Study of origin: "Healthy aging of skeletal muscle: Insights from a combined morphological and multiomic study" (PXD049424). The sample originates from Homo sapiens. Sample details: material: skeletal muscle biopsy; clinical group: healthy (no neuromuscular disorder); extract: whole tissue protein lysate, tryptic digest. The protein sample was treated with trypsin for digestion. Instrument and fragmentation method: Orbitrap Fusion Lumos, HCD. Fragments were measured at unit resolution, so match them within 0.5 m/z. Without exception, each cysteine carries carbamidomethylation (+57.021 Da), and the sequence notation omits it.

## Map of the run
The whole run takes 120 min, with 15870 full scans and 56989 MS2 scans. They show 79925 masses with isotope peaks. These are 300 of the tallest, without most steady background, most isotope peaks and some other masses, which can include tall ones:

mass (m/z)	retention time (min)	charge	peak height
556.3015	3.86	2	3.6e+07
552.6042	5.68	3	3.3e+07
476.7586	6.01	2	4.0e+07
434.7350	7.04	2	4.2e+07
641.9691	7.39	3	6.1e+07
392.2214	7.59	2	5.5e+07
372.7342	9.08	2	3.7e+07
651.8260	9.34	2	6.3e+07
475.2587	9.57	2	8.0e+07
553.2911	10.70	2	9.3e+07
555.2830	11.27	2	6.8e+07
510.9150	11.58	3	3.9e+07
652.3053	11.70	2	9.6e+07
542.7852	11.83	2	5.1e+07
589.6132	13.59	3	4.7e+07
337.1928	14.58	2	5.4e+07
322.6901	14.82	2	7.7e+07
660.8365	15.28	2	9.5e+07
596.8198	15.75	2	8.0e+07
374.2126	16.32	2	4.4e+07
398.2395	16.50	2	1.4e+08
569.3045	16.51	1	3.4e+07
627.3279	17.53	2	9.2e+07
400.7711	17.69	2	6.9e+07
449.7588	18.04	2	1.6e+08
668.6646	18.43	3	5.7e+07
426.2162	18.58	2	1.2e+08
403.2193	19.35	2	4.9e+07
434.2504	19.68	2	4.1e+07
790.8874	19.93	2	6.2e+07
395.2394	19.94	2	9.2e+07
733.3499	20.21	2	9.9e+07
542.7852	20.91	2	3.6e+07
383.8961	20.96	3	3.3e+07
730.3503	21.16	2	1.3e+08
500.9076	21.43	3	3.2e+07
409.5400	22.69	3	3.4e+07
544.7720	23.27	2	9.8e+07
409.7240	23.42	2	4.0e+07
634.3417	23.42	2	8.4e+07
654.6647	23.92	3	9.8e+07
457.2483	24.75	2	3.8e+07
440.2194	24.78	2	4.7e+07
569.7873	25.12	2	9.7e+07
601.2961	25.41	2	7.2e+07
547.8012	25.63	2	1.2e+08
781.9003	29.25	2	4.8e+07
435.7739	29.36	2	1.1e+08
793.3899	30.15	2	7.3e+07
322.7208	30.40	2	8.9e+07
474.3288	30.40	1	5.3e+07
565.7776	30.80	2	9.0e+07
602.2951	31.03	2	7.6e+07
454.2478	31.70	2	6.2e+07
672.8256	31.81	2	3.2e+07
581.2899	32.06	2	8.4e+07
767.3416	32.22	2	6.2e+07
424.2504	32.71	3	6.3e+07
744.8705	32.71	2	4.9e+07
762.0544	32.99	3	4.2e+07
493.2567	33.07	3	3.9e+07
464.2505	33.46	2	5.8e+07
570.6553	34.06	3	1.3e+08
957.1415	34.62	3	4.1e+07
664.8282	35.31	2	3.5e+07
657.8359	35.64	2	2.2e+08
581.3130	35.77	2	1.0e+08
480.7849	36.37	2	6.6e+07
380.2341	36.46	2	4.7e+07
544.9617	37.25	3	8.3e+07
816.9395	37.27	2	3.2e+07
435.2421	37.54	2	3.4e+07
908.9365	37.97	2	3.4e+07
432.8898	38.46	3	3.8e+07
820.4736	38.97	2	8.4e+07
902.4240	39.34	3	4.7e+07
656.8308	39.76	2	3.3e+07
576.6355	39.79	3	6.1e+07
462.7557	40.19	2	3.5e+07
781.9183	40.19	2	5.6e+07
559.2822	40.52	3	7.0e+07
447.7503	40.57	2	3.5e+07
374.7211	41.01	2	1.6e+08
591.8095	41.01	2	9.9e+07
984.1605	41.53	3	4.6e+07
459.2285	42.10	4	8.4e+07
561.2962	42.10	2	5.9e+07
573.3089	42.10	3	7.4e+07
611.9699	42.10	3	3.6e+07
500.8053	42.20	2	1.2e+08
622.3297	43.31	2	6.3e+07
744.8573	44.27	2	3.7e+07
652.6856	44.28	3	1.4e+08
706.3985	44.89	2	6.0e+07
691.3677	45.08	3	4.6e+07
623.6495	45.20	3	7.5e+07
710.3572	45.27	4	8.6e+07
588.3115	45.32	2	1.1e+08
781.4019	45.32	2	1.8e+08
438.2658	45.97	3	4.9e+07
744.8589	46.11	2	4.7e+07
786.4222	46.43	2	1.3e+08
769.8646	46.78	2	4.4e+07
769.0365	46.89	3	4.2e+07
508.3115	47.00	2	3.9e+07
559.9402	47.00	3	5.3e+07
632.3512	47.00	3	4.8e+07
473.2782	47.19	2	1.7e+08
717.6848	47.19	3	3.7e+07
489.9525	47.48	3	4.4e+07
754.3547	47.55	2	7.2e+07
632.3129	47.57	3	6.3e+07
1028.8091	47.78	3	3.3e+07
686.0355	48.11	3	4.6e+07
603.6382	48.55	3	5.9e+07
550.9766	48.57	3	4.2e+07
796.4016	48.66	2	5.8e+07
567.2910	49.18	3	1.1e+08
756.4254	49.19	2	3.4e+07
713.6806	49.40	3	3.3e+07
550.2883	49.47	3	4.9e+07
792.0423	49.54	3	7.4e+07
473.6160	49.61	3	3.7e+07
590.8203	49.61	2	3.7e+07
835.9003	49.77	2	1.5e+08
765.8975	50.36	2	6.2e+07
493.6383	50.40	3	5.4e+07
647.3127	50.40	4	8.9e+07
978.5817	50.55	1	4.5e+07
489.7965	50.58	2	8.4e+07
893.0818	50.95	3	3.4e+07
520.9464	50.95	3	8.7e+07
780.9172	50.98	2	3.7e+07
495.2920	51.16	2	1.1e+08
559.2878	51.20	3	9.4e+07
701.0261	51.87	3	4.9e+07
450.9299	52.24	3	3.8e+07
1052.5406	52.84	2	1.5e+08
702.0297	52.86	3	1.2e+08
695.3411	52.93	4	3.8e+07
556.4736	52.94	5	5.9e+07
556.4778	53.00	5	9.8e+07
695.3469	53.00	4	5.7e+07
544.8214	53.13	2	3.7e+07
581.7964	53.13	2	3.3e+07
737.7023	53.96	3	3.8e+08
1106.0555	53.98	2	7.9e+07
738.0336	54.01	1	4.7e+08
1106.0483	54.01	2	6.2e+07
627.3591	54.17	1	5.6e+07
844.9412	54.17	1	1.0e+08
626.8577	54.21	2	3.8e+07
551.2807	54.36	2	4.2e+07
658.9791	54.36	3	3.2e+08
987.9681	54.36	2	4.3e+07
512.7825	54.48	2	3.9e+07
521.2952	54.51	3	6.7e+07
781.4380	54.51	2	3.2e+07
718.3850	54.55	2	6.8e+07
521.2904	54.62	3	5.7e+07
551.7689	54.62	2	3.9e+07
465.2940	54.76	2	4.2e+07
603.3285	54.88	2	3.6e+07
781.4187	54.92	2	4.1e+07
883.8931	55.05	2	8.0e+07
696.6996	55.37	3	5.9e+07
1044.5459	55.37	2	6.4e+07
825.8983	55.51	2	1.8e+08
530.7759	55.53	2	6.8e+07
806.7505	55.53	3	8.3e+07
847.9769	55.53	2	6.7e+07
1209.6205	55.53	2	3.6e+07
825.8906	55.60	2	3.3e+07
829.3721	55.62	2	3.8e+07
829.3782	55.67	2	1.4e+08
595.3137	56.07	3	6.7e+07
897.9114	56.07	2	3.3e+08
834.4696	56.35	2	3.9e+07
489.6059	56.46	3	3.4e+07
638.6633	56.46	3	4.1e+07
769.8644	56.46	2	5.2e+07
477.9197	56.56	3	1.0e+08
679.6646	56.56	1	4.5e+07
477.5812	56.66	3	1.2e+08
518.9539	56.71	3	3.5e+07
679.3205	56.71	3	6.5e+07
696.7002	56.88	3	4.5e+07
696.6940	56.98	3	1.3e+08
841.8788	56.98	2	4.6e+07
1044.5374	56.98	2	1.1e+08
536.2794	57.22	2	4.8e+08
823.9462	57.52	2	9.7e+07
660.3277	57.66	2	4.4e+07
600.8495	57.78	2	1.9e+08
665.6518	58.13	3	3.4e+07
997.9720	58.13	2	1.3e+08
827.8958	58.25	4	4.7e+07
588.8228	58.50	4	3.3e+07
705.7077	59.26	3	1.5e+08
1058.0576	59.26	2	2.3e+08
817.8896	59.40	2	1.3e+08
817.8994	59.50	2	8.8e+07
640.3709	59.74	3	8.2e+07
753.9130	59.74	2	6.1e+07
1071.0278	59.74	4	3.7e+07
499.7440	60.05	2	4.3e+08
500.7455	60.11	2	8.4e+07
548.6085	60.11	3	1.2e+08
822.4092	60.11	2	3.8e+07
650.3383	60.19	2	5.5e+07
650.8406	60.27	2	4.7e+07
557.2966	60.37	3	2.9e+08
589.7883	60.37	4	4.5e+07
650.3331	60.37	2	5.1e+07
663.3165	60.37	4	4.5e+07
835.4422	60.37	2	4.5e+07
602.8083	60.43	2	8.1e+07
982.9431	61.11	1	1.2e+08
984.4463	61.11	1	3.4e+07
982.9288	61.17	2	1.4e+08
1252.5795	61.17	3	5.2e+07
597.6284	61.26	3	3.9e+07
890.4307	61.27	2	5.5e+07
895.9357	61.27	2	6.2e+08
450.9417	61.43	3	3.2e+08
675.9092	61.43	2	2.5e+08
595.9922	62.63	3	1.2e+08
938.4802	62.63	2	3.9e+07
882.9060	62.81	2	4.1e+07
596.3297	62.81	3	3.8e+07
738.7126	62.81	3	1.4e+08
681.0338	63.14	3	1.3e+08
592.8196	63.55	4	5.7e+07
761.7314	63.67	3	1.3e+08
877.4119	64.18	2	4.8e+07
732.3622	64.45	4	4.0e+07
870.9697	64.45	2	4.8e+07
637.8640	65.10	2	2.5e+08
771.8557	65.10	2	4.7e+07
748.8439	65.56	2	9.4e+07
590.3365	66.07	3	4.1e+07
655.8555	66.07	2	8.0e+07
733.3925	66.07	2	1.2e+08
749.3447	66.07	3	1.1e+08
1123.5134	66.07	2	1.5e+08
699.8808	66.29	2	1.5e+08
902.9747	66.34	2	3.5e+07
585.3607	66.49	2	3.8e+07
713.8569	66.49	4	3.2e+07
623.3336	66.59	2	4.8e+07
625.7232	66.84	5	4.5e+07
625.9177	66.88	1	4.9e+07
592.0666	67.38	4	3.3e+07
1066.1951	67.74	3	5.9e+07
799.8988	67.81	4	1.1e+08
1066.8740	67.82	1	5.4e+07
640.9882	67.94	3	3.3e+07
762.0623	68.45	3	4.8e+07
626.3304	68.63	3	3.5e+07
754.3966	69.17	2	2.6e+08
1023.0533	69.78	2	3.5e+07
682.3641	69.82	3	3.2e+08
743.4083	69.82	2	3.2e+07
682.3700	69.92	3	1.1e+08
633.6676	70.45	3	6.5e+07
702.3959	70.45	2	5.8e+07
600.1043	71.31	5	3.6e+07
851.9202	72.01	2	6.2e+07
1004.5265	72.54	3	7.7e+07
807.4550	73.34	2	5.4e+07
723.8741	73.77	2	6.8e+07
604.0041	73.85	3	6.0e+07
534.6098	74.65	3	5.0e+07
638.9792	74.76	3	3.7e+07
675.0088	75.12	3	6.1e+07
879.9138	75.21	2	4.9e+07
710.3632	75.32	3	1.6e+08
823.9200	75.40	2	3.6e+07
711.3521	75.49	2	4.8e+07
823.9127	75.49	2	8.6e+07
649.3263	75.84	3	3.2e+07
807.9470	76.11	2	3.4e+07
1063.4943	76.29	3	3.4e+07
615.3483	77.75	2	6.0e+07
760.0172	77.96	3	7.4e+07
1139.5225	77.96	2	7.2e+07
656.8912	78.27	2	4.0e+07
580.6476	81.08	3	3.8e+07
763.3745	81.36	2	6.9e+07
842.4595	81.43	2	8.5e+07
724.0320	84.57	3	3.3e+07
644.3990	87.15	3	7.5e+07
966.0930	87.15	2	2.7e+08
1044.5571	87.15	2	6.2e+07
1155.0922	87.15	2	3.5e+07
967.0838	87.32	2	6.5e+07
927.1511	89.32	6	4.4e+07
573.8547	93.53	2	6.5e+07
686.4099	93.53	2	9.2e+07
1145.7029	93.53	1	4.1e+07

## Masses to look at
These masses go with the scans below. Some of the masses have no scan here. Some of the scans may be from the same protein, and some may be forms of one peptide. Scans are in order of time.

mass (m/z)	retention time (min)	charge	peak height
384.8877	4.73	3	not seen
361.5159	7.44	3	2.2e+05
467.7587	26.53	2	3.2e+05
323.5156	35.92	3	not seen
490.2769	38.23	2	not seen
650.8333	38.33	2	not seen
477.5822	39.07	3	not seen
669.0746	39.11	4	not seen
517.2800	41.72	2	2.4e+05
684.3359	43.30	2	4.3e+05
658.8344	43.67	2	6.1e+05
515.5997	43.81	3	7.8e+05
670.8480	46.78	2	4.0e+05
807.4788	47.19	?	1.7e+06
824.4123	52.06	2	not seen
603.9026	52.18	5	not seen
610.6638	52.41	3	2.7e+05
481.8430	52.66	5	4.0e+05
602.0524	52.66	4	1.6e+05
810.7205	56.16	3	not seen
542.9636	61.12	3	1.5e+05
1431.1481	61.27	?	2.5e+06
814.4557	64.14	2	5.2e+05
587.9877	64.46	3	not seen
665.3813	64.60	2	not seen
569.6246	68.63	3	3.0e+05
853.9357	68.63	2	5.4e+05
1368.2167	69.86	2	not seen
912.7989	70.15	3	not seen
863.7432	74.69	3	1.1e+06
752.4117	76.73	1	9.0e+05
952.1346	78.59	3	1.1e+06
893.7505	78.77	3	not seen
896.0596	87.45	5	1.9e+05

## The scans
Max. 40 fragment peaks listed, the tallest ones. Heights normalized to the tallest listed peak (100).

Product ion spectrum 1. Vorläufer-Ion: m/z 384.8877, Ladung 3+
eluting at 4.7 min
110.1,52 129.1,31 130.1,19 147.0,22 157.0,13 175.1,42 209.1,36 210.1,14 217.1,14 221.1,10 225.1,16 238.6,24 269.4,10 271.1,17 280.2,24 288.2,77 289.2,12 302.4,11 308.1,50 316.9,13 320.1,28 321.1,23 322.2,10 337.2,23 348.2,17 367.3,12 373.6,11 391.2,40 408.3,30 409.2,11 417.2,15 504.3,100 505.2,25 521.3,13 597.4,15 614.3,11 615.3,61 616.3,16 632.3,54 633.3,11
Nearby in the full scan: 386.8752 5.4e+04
Matched peaks: y1 at 175.1, y2 at 288.2, y3 at 417.2, y3(2+) at 209.1, y4 at 504.3, y5 at 632.3, b3 at 337.2, b4 at 408.3, b5 at 521.3, y2-NH3 at 271.1, y5-H2O at 614.3, b3-NH3 at 320.1, b4-NH3 at 391.2, H immonium at 110.1, b4+i at 409.2, y4+i at 505.2, y5+i at 633.3
Best candidate: KAHALQSELR [very high, 99%]

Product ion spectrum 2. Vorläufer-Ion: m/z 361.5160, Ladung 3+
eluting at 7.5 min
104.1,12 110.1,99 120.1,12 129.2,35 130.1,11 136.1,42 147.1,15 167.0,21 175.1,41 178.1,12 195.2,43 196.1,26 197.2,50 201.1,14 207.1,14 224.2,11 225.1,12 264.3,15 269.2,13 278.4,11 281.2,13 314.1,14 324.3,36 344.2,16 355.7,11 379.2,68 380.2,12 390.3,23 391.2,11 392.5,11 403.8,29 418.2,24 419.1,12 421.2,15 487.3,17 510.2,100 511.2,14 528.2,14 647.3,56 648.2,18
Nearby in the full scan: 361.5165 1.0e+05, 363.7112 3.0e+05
Matched peaks: y1 at 175.1, y3 at 379.2, y4 at 510.2, y5 at 647.3, y5(2+) at 324.3, y6(2+) at 392.5, y7(2+) at 421.2, b2-NH3 at 225.1, b4-H2O at 418.2, b3-H2O or y7(3+) at 281.2, precursor-H2O(3+) at 355.7, M immonium at 104.1, H immonium at 110.1, F immonium at 120.1, y3+i at 380.2, y4+i at 511.2, y5+i at 648.2
Best candidate: QLGHHMGFR [very high, 99%]

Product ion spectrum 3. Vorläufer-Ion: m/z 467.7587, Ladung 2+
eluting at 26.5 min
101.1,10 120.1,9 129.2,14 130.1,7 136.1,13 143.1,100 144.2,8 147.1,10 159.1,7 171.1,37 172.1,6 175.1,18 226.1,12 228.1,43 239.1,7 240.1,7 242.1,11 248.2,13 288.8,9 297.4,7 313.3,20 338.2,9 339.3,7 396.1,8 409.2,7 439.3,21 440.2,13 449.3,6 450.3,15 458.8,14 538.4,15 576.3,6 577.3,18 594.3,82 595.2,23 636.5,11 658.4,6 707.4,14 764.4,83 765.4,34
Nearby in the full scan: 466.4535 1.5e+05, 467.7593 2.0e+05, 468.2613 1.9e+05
Matched peaks: y1 at 175.1, y2 at 338.2, y3 at 409.2, y5 at 594.3, y6 at 707.4, y7 at 764.4, y8(2+) at 439.3, b2 at 171.1, b3 at 228.1, y4-NH3 at 449.3, y5-H2O at 576.3, y5-NH3 at 577.3, a2 at 143.1, a4 at 313.3, precursor-H2O(2+) at 458.8, Y immonium at 136.1, y5+i at 595.2, y7+i at 765.4
Best candidate: GLGLQGAYR [very high, 99%]

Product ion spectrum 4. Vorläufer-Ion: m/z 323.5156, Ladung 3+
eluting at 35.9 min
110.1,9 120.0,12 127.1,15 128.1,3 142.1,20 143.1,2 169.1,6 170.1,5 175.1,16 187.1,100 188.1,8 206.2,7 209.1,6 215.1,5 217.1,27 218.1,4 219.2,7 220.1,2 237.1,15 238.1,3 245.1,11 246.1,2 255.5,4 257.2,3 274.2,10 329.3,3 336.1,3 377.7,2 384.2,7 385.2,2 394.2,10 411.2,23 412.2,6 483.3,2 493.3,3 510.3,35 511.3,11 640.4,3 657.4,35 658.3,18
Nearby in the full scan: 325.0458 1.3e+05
Matched peaks: y1 at 175.1, y2 at 274.2, y3 at 411.2, y3(2+) at 206.2, y4 at 510.3, y5 at 657.4, y5(2+) at 329.3, y6(2+) at 377.7, b2 at 215.1, y2-NH3 at 257.2, y3-NH3 at 394.2, y4-NH3 at 493.3, a2 at 187.1, H immonium at 110.1, F immonium at 120.0, y3+i at 412.2, y4+i at 511.3, y5+i at 658.3
Best candidate: DVPFVHVR [very high, 99%]

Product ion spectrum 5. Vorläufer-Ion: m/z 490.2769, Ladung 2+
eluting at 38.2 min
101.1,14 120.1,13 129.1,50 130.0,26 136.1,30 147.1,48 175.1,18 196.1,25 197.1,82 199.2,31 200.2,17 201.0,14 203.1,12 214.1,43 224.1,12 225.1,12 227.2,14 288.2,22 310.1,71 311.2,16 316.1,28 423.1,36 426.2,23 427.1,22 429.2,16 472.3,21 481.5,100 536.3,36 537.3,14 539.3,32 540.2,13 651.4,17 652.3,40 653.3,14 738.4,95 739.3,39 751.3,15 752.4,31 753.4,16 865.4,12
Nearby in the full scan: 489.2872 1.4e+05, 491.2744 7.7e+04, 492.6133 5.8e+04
Matched peaks: y1 at 147.1, y2 at 310.1, y3 at 423.1, y4 at 536.3, y5 at 651.4, y6 at 738.4, y1-H2O at 129.1, b2-H2O at 224.1, b2-NH3 at 225.1, b6-H2O at 652.3, a1 at 101.1, a2 at 214.1, b4-H2O or y7(2+) at 426.2, precursor-H2O(2+) at 481.5, Y immonium at 136.1, y4+i at 537.3, y6+i at 739.3
Best candidate: QISDILYK [very high, 99%]

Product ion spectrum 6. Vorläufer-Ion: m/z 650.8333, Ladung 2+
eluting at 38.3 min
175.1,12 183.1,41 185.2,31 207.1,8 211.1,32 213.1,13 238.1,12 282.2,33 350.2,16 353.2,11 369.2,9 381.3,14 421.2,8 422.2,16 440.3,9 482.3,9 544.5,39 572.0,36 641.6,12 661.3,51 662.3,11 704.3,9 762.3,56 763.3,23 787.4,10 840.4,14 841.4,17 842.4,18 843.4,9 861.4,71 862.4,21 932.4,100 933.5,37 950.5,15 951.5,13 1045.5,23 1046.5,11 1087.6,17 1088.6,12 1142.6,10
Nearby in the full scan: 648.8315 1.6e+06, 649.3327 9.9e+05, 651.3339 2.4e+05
Matched peaks: y1 at 175.1, y5 at 661.3, y6 at 762.3, y7 at 861.4, y8 at 932.4, y9 at 1045.5, y10 at 1142.6, y10(2+) at 572.0, b4 at 369.2, b5 at 440.3, b3-H2O at 238.1, b5-H2O at 422.2, precursor-H2O(2+) at 641.6, y5+i at 662.3, y6+i at 763.3, y7+i at 862.4, y8+i at 933.5, y9+i at 1046.5
Best candidate: GTPLAVTPEMER [very high, 99%]

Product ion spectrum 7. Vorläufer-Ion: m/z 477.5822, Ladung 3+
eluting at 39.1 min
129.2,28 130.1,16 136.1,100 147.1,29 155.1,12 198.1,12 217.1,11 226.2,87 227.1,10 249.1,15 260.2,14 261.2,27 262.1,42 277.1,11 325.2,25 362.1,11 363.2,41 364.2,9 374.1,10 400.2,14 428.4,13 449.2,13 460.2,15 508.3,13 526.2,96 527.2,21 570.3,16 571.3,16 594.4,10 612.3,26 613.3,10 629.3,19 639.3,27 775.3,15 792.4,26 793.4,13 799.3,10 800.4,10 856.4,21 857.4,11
Matched peaks: y1 at 147.1, y2 at 262.1, y3 at 363.2, y4 at 526.2, y5 at 639.3, b3 at 428.4, b5 at 629.3, b6 at 792.4, Y immonium at 136.1, y3+i at 364.2, y4+i at 527.2, b6+i at 793.4
Best candidate: KLWSNYLYTDK [very high, 99%]

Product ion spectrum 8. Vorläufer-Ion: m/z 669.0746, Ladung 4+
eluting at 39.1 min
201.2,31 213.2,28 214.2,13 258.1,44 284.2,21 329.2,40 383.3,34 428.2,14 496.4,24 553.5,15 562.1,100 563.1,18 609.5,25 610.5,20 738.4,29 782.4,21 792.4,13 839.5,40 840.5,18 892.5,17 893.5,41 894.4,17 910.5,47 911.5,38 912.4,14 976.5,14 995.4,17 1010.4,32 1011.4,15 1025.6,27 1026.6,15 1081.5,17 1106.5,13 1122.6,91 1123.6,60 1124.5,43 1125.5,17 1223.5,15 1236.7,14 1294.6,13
Matched peaks: y3 at 383.3, y4 at 496.4, y5 at 609.5, y6 at 738.4, y7 at 839.5, y8 at 910.5, y9 at 1025.6, y10 at 1122.6, y10(2+) at 562.1, y11 at 1236.7, y18(2+) at 995.4, b3 at 258.1, b4 at 329.2, b5 at 428.2, y8-H2O at 892.5, b9-H2O or y22(3+) at 782.4, y7+i at 840.5, y9+i at 1026.6
Best candidate: GAEAVEAGDHQSGEVNPDATEILHVK [very high, 99%]

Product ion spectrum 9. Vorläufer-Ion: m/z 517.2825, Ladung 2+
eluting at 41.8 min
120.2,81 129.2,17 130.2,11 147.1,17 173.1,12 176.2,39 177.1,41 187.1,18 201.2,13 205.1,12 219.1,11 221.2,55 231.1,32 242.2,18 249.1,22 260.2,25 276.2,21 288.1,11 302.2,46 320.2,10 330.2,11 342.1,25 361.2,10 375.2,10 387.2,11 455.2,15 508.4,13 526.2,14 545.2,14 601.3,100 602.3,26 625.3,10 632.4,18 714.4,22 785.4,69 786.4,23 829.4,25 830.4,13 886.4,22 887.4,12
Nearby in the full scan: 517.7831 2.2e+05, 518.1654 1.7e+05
Matched peaks: y1 at 147.1, y2 at 260.2, y3 at 375.2, y5 at 601.3, y6 at 714.4, y7 at 785.4, y8 at 886.4, b2 at 249.1, b3 at 320.2, y1-H2O at 129.2, y2-H2O at 242.2, b2-H2O at 231.1, b3-H2O at 302.2, a2 at 221.2, precursor-H2O(2+) at 508.4, y5+i at 602.3, y7+i at 786.4
Best candidate: FTALPEDLK [very high, 99%]

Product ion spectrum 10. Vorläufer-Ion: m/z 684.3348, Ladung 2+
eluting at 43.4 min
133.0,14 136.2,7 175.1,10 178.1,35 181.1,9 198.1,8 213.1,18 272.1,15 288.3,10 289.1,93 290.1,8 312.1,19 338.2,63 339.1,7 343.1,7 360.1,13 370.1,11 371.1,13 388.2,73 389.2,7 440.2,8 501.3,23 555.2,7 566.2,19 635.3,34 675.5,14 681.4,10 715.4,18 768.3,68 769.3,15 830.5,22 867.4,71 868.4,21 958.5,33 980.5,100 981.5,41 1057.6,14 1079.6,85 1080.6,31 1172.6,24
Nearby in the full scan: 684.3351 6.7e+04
Matched peaks: y1 at 175.1, y2 at 338.2, y4 at 566.2, y5 at 681.4, y6 at 768.3, y7 at 867.4, y8 at 980.5, y9 at 1079.6, b2 at 289.1, b3 at 388.2, b4 at 501.3, b2-NH3 at 272.1, b3-H2O at 370.1, b3-NH3 at 371.1, a1 at 133.0, a3 at 360.1, precursor-H2O(2+) at 675.5, Y immonium at 136.2, b3+i at 389.2, y6+i at 769.3, y7+i at 868.4, y8+i at 981.5, y9+i at 1080.6
Best candidate: CQVLVSDIDYR [very high, 99%]

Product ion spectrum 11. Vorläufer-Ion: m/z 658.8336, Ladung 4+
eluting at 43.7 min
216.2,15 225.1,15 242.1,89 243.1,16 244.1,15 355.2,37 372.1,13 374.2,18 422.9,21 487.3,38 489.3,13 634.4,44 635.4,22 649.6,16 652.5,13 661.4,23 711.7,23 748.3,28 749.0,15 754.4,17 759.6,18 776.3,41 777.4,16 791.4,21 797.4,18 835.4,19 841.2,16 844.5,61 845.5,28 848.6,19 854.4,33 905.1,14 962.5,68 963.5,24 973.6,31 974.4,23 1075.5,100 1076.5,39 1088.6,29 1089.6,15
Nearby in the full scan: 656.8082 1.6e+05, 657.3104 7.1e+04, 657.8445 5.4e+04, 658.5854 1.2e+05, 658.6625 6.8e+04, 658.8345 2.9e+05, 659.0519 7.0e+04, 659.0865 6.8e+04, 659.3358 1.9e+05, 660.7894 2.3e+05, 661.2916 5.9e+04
Matched peaks: y3 at 374.2, y4 at 487.3, y5 at 634.4, y7 at 844.5, y7(2+) at 422.9, y8 at 973.6, y9 at 1088.6, y11(2+) at 652.5, y13(2+) at 759.6, y14(2+) at 841.2, y15(2+) at 905.1, y16(3+) at 649.6, y18(3+) at 711.7, y19(3+) at 754.4, y20(3+) at 797.4, y21(3+) at 835.4, y22(3+) at 854.4, b4 at 372.1, b3-H2O at 225.1, y5+i at 635.4, y7+i at 845.5, y8+i at 974.4, y9+i at 1089.6
Best candidate: AGNEQSVHQYTISKDEPLFLQAR isolated at M+1 [moderate, 80%]

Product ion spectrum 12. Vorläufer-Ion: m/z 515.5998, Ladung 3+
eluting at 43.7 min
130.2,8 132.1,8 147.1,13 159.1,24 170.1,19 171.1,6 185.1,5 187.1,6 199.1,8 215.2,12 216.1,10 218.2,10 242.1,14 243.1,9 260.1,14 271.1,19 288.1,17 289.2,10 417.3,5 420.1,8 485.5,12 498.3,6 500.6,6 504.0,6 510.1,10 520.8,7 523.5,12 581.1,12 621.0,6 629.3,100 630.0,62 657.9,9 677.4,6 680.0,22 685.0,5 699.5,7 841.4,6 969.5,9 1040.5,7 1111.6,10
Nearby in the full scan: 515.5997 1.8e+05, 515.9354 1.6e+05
Matched peaks: y1 at 147.1, y2 at 218.2, y4 at 417.3, y6 at 677.4, y9(2+) at 523.5, y10(2+) at 581.1, y11(3+) at 420.1, y12(2+) at 680.0, b2 at 288.1, y1-NH3 at 130.2, b9-NH3 at 1111.6, a2 at 260.1, y3-H2O or b2-NH3 at 271.1, W immonium at 159.1
Best candidate: WTPDRPDFLQAAK [very high, 99%]

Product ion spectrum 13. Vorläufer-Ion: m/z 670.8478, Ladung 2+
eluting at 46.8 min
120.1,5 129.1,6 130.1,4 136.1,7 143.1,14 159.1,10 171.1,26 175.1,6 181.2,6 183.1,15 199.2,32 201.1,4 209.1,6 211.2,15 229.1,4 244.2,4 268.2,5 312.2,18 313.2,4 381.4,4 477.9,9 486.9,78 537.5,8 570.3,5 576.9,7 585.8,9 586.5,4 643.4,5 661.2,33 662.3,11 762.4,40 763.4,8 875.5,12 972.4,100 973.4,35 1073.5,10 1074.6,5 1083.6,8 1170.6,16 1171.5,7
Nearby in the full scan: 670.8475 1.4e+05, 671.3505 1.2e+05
Matched peaks: y1 at 175.1, y5 at 661.2, y6 at 762.4, y7 at 875.5, y8 at 972.4, y8(2+) at 486.9, y9 at 1073.5, y9(2+) at 537.5, y10 at 1170.6, y10(2+) at 585.8, b2 at 171.1, b3 at 268.2, y5-H2O at 643.4, y8-H2O(2+) at 477.9, y10-H2O(2+) at 576.9, a2 at 143.1, y5+i at 662.3, y6+i at 763.4, y8+i at 973.4, y9+i at 1074.6, y10+i at 1171.5
Best candidate: GIPTPITPEMER [very high, 99%]

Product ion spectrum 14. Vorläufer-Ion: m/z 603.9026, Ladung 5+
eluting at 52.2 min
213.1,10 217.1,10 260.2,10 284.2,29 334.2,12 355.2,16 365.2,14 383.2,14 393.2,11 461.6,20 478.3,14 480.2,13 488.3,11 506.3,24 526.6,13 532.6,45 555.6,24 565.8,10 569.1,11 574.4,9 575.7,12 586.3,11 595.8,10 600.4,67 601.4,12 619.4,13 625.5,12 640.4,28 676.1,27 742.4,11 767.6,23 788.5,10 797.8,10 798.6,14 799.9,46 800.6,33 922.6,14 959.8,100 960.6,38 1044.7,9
Matched peaks: y2 at 260.2, y16(2+) at 959.8, y16(3+) at 640.4, y18(2+) at 1044.7, y20(3+) at 767.6, y21(3+) at 799.9, b4 at 393.2, b5 at 506.3, b6 at 619.4, y5-H2O at 586.3, b5-H2O at 488.3, a4 at 365.2, a5 at 478.3, precursor-H2O(5+) at 600.4
Best candidate: ATGYILPPDAVPFVHAHHCNDVQSELK [high, 90%]

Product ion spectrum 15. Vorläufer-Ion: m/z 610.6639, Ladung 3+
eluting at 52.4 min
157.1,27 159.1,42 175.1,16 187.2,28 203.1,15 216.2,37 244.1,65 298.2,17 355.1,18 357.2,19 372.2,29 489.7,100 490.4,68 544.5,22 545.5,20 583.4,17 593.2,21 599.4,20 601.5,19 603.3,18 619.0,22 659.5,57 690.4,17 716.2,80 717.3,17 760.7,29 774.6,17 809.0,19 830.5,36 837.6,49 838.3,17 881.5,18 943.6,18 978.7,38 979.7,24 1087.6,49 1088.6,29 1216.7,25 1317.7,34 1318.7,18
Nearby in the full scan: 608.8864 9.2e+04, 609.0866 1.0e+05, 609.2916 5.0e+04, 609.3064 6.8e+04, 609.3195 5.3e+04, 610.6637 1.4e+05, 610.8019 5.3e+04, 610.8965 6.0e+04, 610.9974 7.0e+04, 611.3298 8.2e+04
Matched peaks: y5 at 603.3, y7 at 830.5, y8 at 943.6, y10 at 1087.6, y10(2+) at 544.5, y11 at 1216.7, y12 at 1317.7, y12(2+) at 659.5, y13(2+) at 716.2, y14(2+) at 809.0, y15(2+) at 837.6, b2 at 157.1, a4 or b7(2+) at 372.2, W immonium at 159.1, y10+i at 1088.6, y12+i at 1318.7
Best candidate: GVGWLTEGSLNLEQAKK [very high, 99%]

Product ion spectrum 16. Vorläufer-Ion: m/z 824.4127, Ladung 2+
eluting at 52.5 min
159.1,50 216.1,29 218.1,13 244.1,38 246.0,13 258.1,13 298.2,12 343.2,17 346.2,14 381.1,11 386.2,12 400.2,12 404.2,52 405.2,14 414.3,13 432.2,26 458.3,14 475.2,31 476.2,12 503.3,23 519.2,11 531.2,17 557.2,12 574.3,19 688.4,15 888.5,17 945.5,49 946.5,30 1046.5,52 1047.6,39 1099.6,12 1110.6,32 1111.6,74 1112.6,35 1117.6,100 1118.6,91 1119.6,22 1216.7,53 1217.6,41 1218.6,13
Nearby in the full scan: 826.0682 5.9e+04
Matched peaks: y3 at 346.2, y4 at 475.2, y5 at 574.3, y6 at 688.4, y8 at 888.5, y9 at 945.5, y10 at 1046.5, y11 at 1117.6, y12 at 1216.7, b3 at 246.0, b4 at 432.2, b5 at 531.2, y4-NH3 at 458.3, y11-H2O at 1099.6, b4-H2O at 414.3, a4 at 404.2, a5 at 503.3, y2 or a3 at 218.1, W immonium at 159.1, y4+i at 476.2, y9+i at 946.5, y10+i at 1047.6, y12+i at 1217.6
Best candidate: GMGWVATGSLNVEQAK [very high, 99%]

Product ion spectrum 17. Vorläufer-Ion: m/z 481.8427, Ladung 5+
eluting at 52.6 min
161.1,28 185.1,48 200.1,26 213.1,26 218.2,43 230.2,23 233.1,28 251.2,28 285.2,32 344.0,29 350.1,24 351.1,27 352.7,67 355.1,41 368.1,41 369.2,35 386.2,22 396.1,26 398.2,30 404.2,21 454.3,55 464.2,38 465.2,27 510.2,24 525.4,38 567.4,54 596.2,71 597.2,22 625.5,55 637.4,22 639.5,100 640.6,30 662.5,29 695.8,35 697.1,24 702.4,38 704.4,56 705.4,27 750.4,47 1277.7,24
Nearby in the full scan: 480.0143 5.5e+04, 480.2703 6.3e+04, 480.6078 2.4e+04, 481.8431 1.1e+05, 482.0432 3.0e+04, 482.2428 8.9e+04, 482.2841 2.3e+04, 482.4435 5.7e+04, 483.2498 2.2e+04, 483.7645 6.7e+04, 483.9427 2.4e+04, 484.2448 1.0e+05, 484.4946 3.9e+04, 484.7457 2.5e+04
Matched peaks: y2 at 218.2, y3 at 355.1, y4 at 454.3, y5 at 567.4, y6 at 704.4, y6(2+) at 352.7, y9(2+) at 525.4, y11 at 1277.7, y11(2+) at 639.5, y12(2+) at 695.8, y13(3+) at 510.2, y16(3+) at 625.5, y18(3+) at 697.1, b3 at 230.2, b5 at 404.2, y2-H2O at 200.1, b3-NH3 at 213.1, b5-H2O at 386.2, y6+i at 705.4
Best candidate: GATSSQAQFHLPMDMVHLVHAK [very high, 99%]

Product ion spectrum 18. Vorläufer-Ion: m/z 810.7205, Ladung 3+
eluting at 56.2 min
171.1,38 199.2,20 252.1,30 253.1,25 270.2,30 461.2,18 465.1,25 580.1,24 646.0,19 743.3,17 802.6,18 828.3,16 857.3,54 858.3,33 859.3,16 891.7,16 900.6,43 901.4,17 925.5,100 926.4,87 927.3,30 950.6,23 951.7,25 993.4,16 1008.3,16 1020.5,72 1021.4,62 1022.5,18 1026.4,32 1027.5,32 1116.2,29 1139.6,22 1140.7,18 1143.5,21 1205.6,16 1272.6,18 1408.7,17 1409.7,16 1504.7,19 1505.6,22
Matched peaks: y7 at 828.3, y9 at 1026.4, y10 at 1139.6, y13 at 1408.7, b4 at 465.1, b5 at 580.1, b6 at 743.3, b11(2+) at 646.0, b13 at 1504.7, y9-H2O at 1008.3, b11-H2O at 1272.6, a8 at 993.4, y8 or y16(2+) at 925.5, y10+i at 1140.7, y13+i at 1409.7, b13+i at 1505.6
Best candidate: HDIVDYN(deam)YPATLTPSYQTAMK isolated at M+1 [low, 50%]; else HDIVDYNYPATLTPSYQTAMK isolated at M+2 [very low, 35%]
A deamidated peptide is hard to tell from a heavier isotope of the unmodified one.

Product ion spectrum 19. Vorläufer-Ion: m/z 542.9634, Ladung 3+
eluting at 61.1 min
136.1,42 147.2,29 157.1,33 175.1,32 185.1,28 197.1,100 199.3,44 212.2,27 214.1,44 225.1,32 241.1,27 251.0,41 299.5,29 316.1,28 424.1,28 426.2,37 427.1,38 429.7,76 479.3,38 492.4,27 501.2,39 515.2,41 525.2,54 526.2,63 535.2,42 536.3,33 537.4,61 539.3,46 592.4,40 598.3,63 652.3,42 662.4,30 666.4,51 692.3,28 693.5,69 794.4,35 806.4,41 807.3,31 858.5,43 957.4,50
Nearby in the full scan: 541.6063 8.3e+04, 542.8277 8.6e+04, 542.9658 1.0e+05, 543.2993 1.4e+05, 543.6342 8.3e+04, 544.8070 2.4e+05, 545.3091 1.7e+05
Matched peaks: y1 at 147.2, y3 at 424.1, y5 at 666.4, y6 at 794.4, y7 at 957.4, y7(2+) at 479.3, y9(2+) at 592.4, y11(2+) at 693.5, a2 at 214.1, Y immonium at 136.1
Best candidate: QISDILYKLEYNK [very high, 99%]

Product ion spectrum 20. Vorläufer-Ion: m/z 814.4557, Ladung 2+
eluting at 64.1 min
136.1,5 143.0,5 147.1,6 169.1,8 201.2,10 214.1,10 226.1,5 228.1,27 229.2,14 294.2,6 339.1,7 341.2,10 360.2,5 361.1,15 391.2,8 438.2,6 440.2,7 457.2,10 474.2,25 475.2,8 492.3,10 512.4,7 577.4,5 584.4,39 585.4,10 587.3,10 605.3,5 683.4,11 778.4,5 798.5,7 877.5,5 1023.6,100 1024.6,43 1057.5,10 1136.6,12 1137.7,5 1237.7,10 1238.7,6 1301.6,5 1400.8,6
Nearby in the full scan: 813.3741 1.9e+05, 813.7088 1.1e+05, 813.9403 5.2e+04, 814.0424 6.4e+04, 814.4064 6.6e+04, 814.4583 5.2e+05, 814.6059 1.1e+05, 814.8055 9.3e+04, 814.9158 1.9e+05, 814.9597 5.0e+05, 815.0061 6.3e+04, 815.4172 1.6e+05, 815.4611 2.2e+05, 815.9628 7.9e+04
Matched peaks: y1 at 147.1, y5 at 584.4, y6 at 683.4, y7 at 798.5, y9 at 1023.6, y9(2+) at 512.4, y10 at 1136.6, y11 at 1237.7, y12 at 1400.8, b2 at 228.1, b3 at 391.2, b4 at 492.3, b5 at 605.3, y3-H2O at 341.2, b4-H2O at 474.2, b5-H2O at 587.3, a5 at 577.4, Y immonium at 136.1, y5+i at 585.4, y9+i at 1024.6, y10+i at 1137.7, y11+i at 1238.7
Best candidate: LNYTLPQDVPQLVK [very high, 99%]

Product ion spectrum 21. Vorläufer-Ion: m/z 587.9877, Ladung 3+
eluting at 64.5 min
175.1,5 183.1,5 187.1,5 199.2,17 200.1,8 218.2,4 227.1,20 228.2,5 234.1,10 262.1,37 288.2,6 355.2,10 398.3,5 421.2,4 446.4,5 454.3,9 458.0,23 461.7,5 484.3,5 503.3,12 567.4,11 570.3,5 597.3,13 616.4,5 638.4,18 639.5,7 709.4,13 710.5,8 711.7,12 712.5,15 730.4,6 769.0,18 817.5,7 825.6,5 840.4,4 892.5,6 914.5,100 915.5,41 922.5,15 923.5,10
Matched peaks: y2 at 218.2, y3 at 355.2, y4 at 454.3, y5 at 567.4, y6 at 638.4, y7 at 709.4, y8 at 840.4, b4 at 484.3, b5 at 597.3, b8 at 922.5, b8(2+) at 461.7, b2-NH3 at 183.1, y6+i at 639.5, y7+i at 710.5, b8+i at 923.5
Best candidate: AQFHLPLDMAALVHAK [very high, 99%]

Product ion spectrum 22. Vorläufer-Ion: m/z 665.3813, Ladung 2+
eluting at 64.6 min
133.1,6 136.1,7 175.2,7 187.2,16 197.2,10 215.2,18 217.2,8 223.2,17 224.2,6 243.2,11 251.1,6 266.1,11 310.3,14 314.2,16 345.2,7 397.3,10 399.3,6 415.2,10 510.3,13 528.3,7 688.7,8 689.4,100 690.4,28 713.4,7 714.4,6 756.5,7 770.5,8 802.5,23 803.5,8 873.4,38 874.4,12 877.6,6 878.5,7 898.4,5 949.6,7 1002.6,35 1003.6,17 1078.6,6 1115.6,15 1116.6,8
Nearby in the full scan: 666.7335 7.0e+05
Matched peaks: y1 at 175.2, y6 at 689.4, y6(2+) at 345.2, y7 at 802.5, y8 at 873.4, y9 at 1002.6, y10 at 1115.6, b2 at 215.2, b5 at 528.3, b2-H2O at 197.2, b3-H2O at 310.3, b5-H2O at 510.3, a2 at 187.2, y6+i at 690.4, y7+i at 803.5, y8+i at 874.4, y9+i at 1003.6, y10+i at 1116.6
Best candidate: LTIEALPFQAAR [very high, 99%]

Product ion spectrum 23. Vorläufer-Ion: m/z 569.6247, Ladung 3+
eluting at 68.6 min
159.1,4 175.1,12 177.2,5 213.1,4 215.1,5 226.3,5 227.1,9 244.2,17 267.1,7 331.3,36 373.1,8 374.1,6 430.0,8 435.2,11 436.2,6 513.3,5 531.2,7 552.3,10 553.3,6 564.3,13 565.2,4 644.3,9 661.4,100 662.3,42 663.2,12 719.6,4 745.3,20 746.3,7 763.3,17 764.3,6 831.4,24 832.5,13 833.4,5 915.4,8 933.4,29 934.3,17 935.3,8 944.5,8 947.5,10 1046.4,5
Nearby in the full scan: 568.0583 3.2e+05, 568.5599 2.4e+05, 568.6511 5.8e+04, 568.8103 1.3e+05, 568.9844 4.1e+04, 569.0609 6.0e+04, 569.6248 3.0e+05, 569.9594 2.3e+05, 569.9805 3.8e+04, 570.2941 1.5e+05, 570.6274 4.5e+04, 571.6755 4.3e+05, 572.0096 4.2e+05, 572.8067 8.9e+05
Matched peaks: y1 at 175.1, y3 at 435.2, y4 at 564.3, y5 at 661.4, y5(2+) at 331.3, y7 at 831.4, y8 at 944.5, b2 at 267.1, b4 at 531.2, b6 at 763.3, b8 at 933.4, b9 at 1046.4, b4-H2O at 513.3, b6-H2O at 745.3, b8-H2O at 915.4, y5-NH3 or b5-H2O at 644.3, y4+i at 565.2, b6-H2O+i at 746.3, b6+i at 764.3, y7+i at 832.5, b8+i at 934.3
Best candidate: HEYTMTLGLPEFIR [very high, 99%]

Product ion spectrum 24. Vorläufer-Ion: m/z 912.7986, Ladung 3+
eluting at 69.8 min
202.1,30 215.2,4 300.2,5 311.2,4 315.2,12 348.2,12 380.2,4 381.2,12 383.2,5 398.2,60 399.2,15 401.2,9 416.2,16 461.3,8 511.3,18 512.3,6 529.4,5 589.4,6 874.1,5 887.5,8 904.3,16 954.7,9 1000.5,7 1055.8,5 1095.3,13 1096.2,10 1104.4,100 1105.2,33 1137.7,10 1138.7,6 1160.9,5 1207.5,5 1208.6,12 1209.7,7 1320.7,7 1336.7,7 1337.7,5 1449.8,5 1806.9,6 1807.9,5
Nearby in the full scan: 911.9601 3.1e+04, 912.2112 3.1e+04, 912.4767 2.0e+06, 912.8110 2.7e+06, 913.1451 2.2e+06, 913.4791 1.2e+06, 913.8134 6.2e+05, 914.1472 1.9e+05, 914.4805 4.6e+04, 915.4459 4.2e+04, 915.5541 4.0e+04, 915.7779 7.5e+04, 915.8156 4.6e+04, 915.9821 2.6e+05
Matched peaks: y3 at 348.2, y4 at 461.3, y5 at 589.4, y8 at 887.5, y9 at 1000.5, y10 at 1137.7, y11 at 1208.6, y16(2+) at 904.3, y17(2+) at 954.7, y20(2+) at 1104.4, b2 at 202.1, b3 at 315.2, b4 at 416.2, b5 at 529.4, y12-NH3 at 1320.7, b4-H2O at 398.2, b5-H2O at 511.3, y11+i at 1209.7
Best candidate: SNITIPSDTPEMLQ(deam)AHINALQISNK [low, 60%]; else SNITIPSDTPEMLQAHINALQISNK isolated at M+1 [very low, 5%]

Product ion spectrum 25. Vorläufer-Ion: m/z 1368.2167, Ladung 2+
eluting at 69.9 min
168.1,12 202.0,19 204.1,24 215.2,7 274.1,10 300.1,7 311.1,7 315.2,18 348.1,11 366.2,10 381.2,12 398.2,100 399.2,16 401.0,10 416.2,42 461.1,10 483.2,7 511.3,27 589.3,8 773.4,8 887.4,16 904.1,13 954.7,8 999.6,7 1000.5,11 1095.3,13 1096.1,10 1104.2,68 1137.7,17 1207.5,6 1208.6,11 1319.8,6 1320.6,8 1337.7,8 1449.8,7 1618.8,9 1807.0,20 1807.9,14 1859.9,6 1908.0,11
Matched peaks: y3 at 348.1, y4 at 461.1, y5 at 589.3, y7 at 773.4, y8 at 887.4, y9 at 1000.5, y10 at 1137.7, y11 at 1208.6, y13 at 1449.8, y16 at 1807.0, y16(2+) at 904.1, y17 at 1908.0, y17(2+) at 954.7, y20(2+) at 1104.2, b2 at 202.0, b3 at 315.2, b4 at 416.2, y12-NH3 at 1319.8, y20-H2O(2+) at 1095.3, b4-H2O at 398.2, b5-H2O at 511.3, y16+i at 1807.9
Best candidate: SNITIPSDTPEMLQAHINALQISNK [high, 90%]

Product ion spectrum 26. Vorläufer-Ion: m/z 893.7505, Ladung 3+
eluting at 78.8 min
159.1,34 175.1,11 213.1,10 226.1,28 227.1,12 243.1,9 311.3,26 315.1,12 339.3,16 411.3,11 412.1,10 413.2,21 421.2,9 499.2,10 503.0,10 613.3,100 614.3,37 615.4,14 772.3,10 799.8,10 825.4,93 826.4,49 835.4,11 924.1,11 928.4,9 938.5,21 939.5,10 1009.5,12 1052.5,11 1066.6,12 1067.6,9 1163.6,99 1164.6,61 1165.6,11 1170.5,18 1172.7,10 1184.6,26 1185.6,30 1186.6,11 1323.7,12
Matched peaks: y1 at 175.1, y5 at 613.3, y7 at 825.4, y7(2+) at 413.2, y8 at 938.5, y9 at 1009.5, y10 at 1066.6, y11 at 1163.6, y12 at 1323.7, b3 at 421.2, b8 at 928.4, b11 at 1170.5, y4-NH3 at 499.2, W immonium at 159.1, y5+i at 614.3, y7+i at 826.4, y8+i at 939.5, y10+i at 1067.6, y11+i at 1164.6
Best candidate: AYWTGYGEGNAWCPGALPDPEIVR [very high, 99%]

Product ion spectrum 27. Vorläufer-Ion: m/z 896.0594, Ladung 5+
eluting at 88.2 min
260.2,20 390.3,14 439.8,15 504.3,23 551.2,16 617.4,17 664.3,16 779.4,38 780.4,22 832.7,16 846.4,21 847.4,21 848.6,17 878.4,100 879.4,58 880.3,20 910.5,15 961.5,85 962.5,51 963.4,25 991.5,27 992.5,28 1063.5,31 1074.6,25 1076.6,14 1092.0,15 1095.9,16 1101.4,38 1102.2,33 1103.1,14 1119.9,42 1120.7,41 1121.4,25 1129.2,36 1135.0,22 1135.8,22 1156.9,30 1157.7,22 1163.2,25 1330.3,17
Matched peaks: y2 at 260.2, y4 at 504.3, y5 at 617.4, y7 at 846.4, y8 at 961.5, y9 at 1074.6, y16(2+) at 910.5, y30(3+) at 1119.9, b5 at 551.2, b6 at 664.3, b7 at 779.4, b7(2+) at 390.3, b8 at 878.4, b8(2+) at 439.8, b9 at 991.5, b15(2+) at 848.6, b29(3+) at 1063.5, b30(3+) at 1101.4, b31(3+) at 1135.0, b7+i at 780.4, b8+i at 879.4, y8+i at 962.5
Best candidate: LGEHNIDVLEGNEQFINAAKIITHPNFN(deam)GNTLDNDIMLIK [very low, 35%]; else LGEHNIDVLEGNEQFINAAKIITHPNFNGNTLDNDIMLIK isolated at M+1 [very low, 15%]; else LGEHNIDVLEGNEQFIN(deam)AAKIITHPNFNGNTLDNDIMLIK [very low, 10%]; else LGEHNIDVLEGNEQFINAAKIITHPN(deam)FNGNTLDNDIMLIK [very low, 5%]

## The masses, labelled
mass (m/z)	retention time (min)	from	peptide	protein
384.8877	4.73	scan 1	KAHALQSELR	NRAP
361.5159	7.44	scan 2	QLGHHMGFR	NEB
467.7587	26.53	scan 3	GLGLQGAYR	NRAP
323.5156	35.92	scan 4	DVPFVHVR	NEB
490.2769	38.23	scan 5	QISDILYK	NEB
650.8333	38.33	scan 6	GTPLAVTPEMER	NEB
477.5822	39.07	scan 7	KLWSNYLYTDK	NEB
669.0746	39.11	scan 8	GAEAVEAGDHQSGEVNPDATEILHVK	NRAP
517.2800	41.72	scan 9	FTALPEDLK	NRAP
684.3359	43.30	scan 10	CQVLVSDIDYR	NEB
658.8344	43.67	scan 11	AGNEQSVHQYTISKDEPLFLQAR isolated at M+1 (uncertain)	NRAP, if the peptide is right
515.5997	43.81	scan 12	WTPDRPDFLQAAK	NEB
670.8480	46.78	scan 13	GIPTPITPEMER	NEB
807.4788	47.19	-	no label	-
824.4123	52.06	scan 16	GMGWVATGSLNVEQAK	NRAP
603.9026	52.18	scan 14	ATGYILPPDAVPFVHAHHCNDVQSELK	NEB
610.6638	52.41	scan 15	GVGWLTEGSLNLEQAKK	NRAP
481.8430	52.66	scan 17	GATSSQAQFHLPMDMVHLVHAK	NRAP
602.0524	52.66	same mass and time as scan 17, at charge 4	GATSSQAQFHLPMDMVHLVHAK	NRAP
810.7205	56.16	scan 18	HDIVDYN(deam)YPATLTPSYQTAMK isolated at M+1 (uncertain)	NRAP
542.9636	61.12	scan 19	QISDILYKLEYNK	NEB
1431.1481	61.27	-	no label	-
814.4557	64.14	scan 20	LNYTLPQDVPQLVK	NRAP
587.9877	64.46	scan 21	AQFHLPLDMAALVHAK	NRAP
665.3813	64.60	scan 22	LTIEALPFQAAR	NRAP
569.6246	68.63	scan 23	HEYTMTLGLPEFIR	NRAP
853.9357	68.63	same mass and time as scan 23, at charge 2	HEYTMTLGLPEFIR	NRAP
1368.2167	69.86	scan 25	SNITIPSDTPEMLQAHINALQISNK	NEB
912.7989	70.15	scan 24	SNITIPSDTPEMLQ(deam)AHINALQISNK (uncertain)	NEB, if the peptide is right
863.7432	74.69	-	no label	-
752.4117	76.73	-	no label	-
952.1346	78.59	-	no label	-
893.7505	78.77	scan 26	AYWTGYGEGNAWCPGALPDPEIVR	NRAP
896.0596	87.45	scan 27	LGEHNIDVLEGNEQFINAAKIITHPNFN(deam)GNTLDNDIMLIK (only a guess)	Trypsin (P00761) of Sus scrofa, a contaminant, if the peptide is right

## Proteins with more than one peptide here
- Scans 1, 3, 8, 9, 15, 16, 17, 18, 20, 21, 22, 23 and 26: 13 peptides of Nebulin-related-anchoring protein (NRAP, Q86VF7). These scans cover residues 122-145, 450-470, 521-534, 692-708, 935-950, 1112-1127, 1246-1259, 1286-1297, 1349-1370, 1388-1396, 1402-1411 and 1689-1723 of its 1730 residues. Scan 11 may belong here too.
- Scans 2, 4, 5, 6, 7, 10, 12, 13, 14, 19 and 25: 11 peptides of Nebulin (NEB, P20929). These scans cover residues 4190-4214, 4259-4267, 4316-4326, 5924-5950, 6704-6711, 6820-6830, 7171-7183, 7261-7273, 7955-7966 and 8141-8152 of its 8525 residues. Scan 24 may belong here too.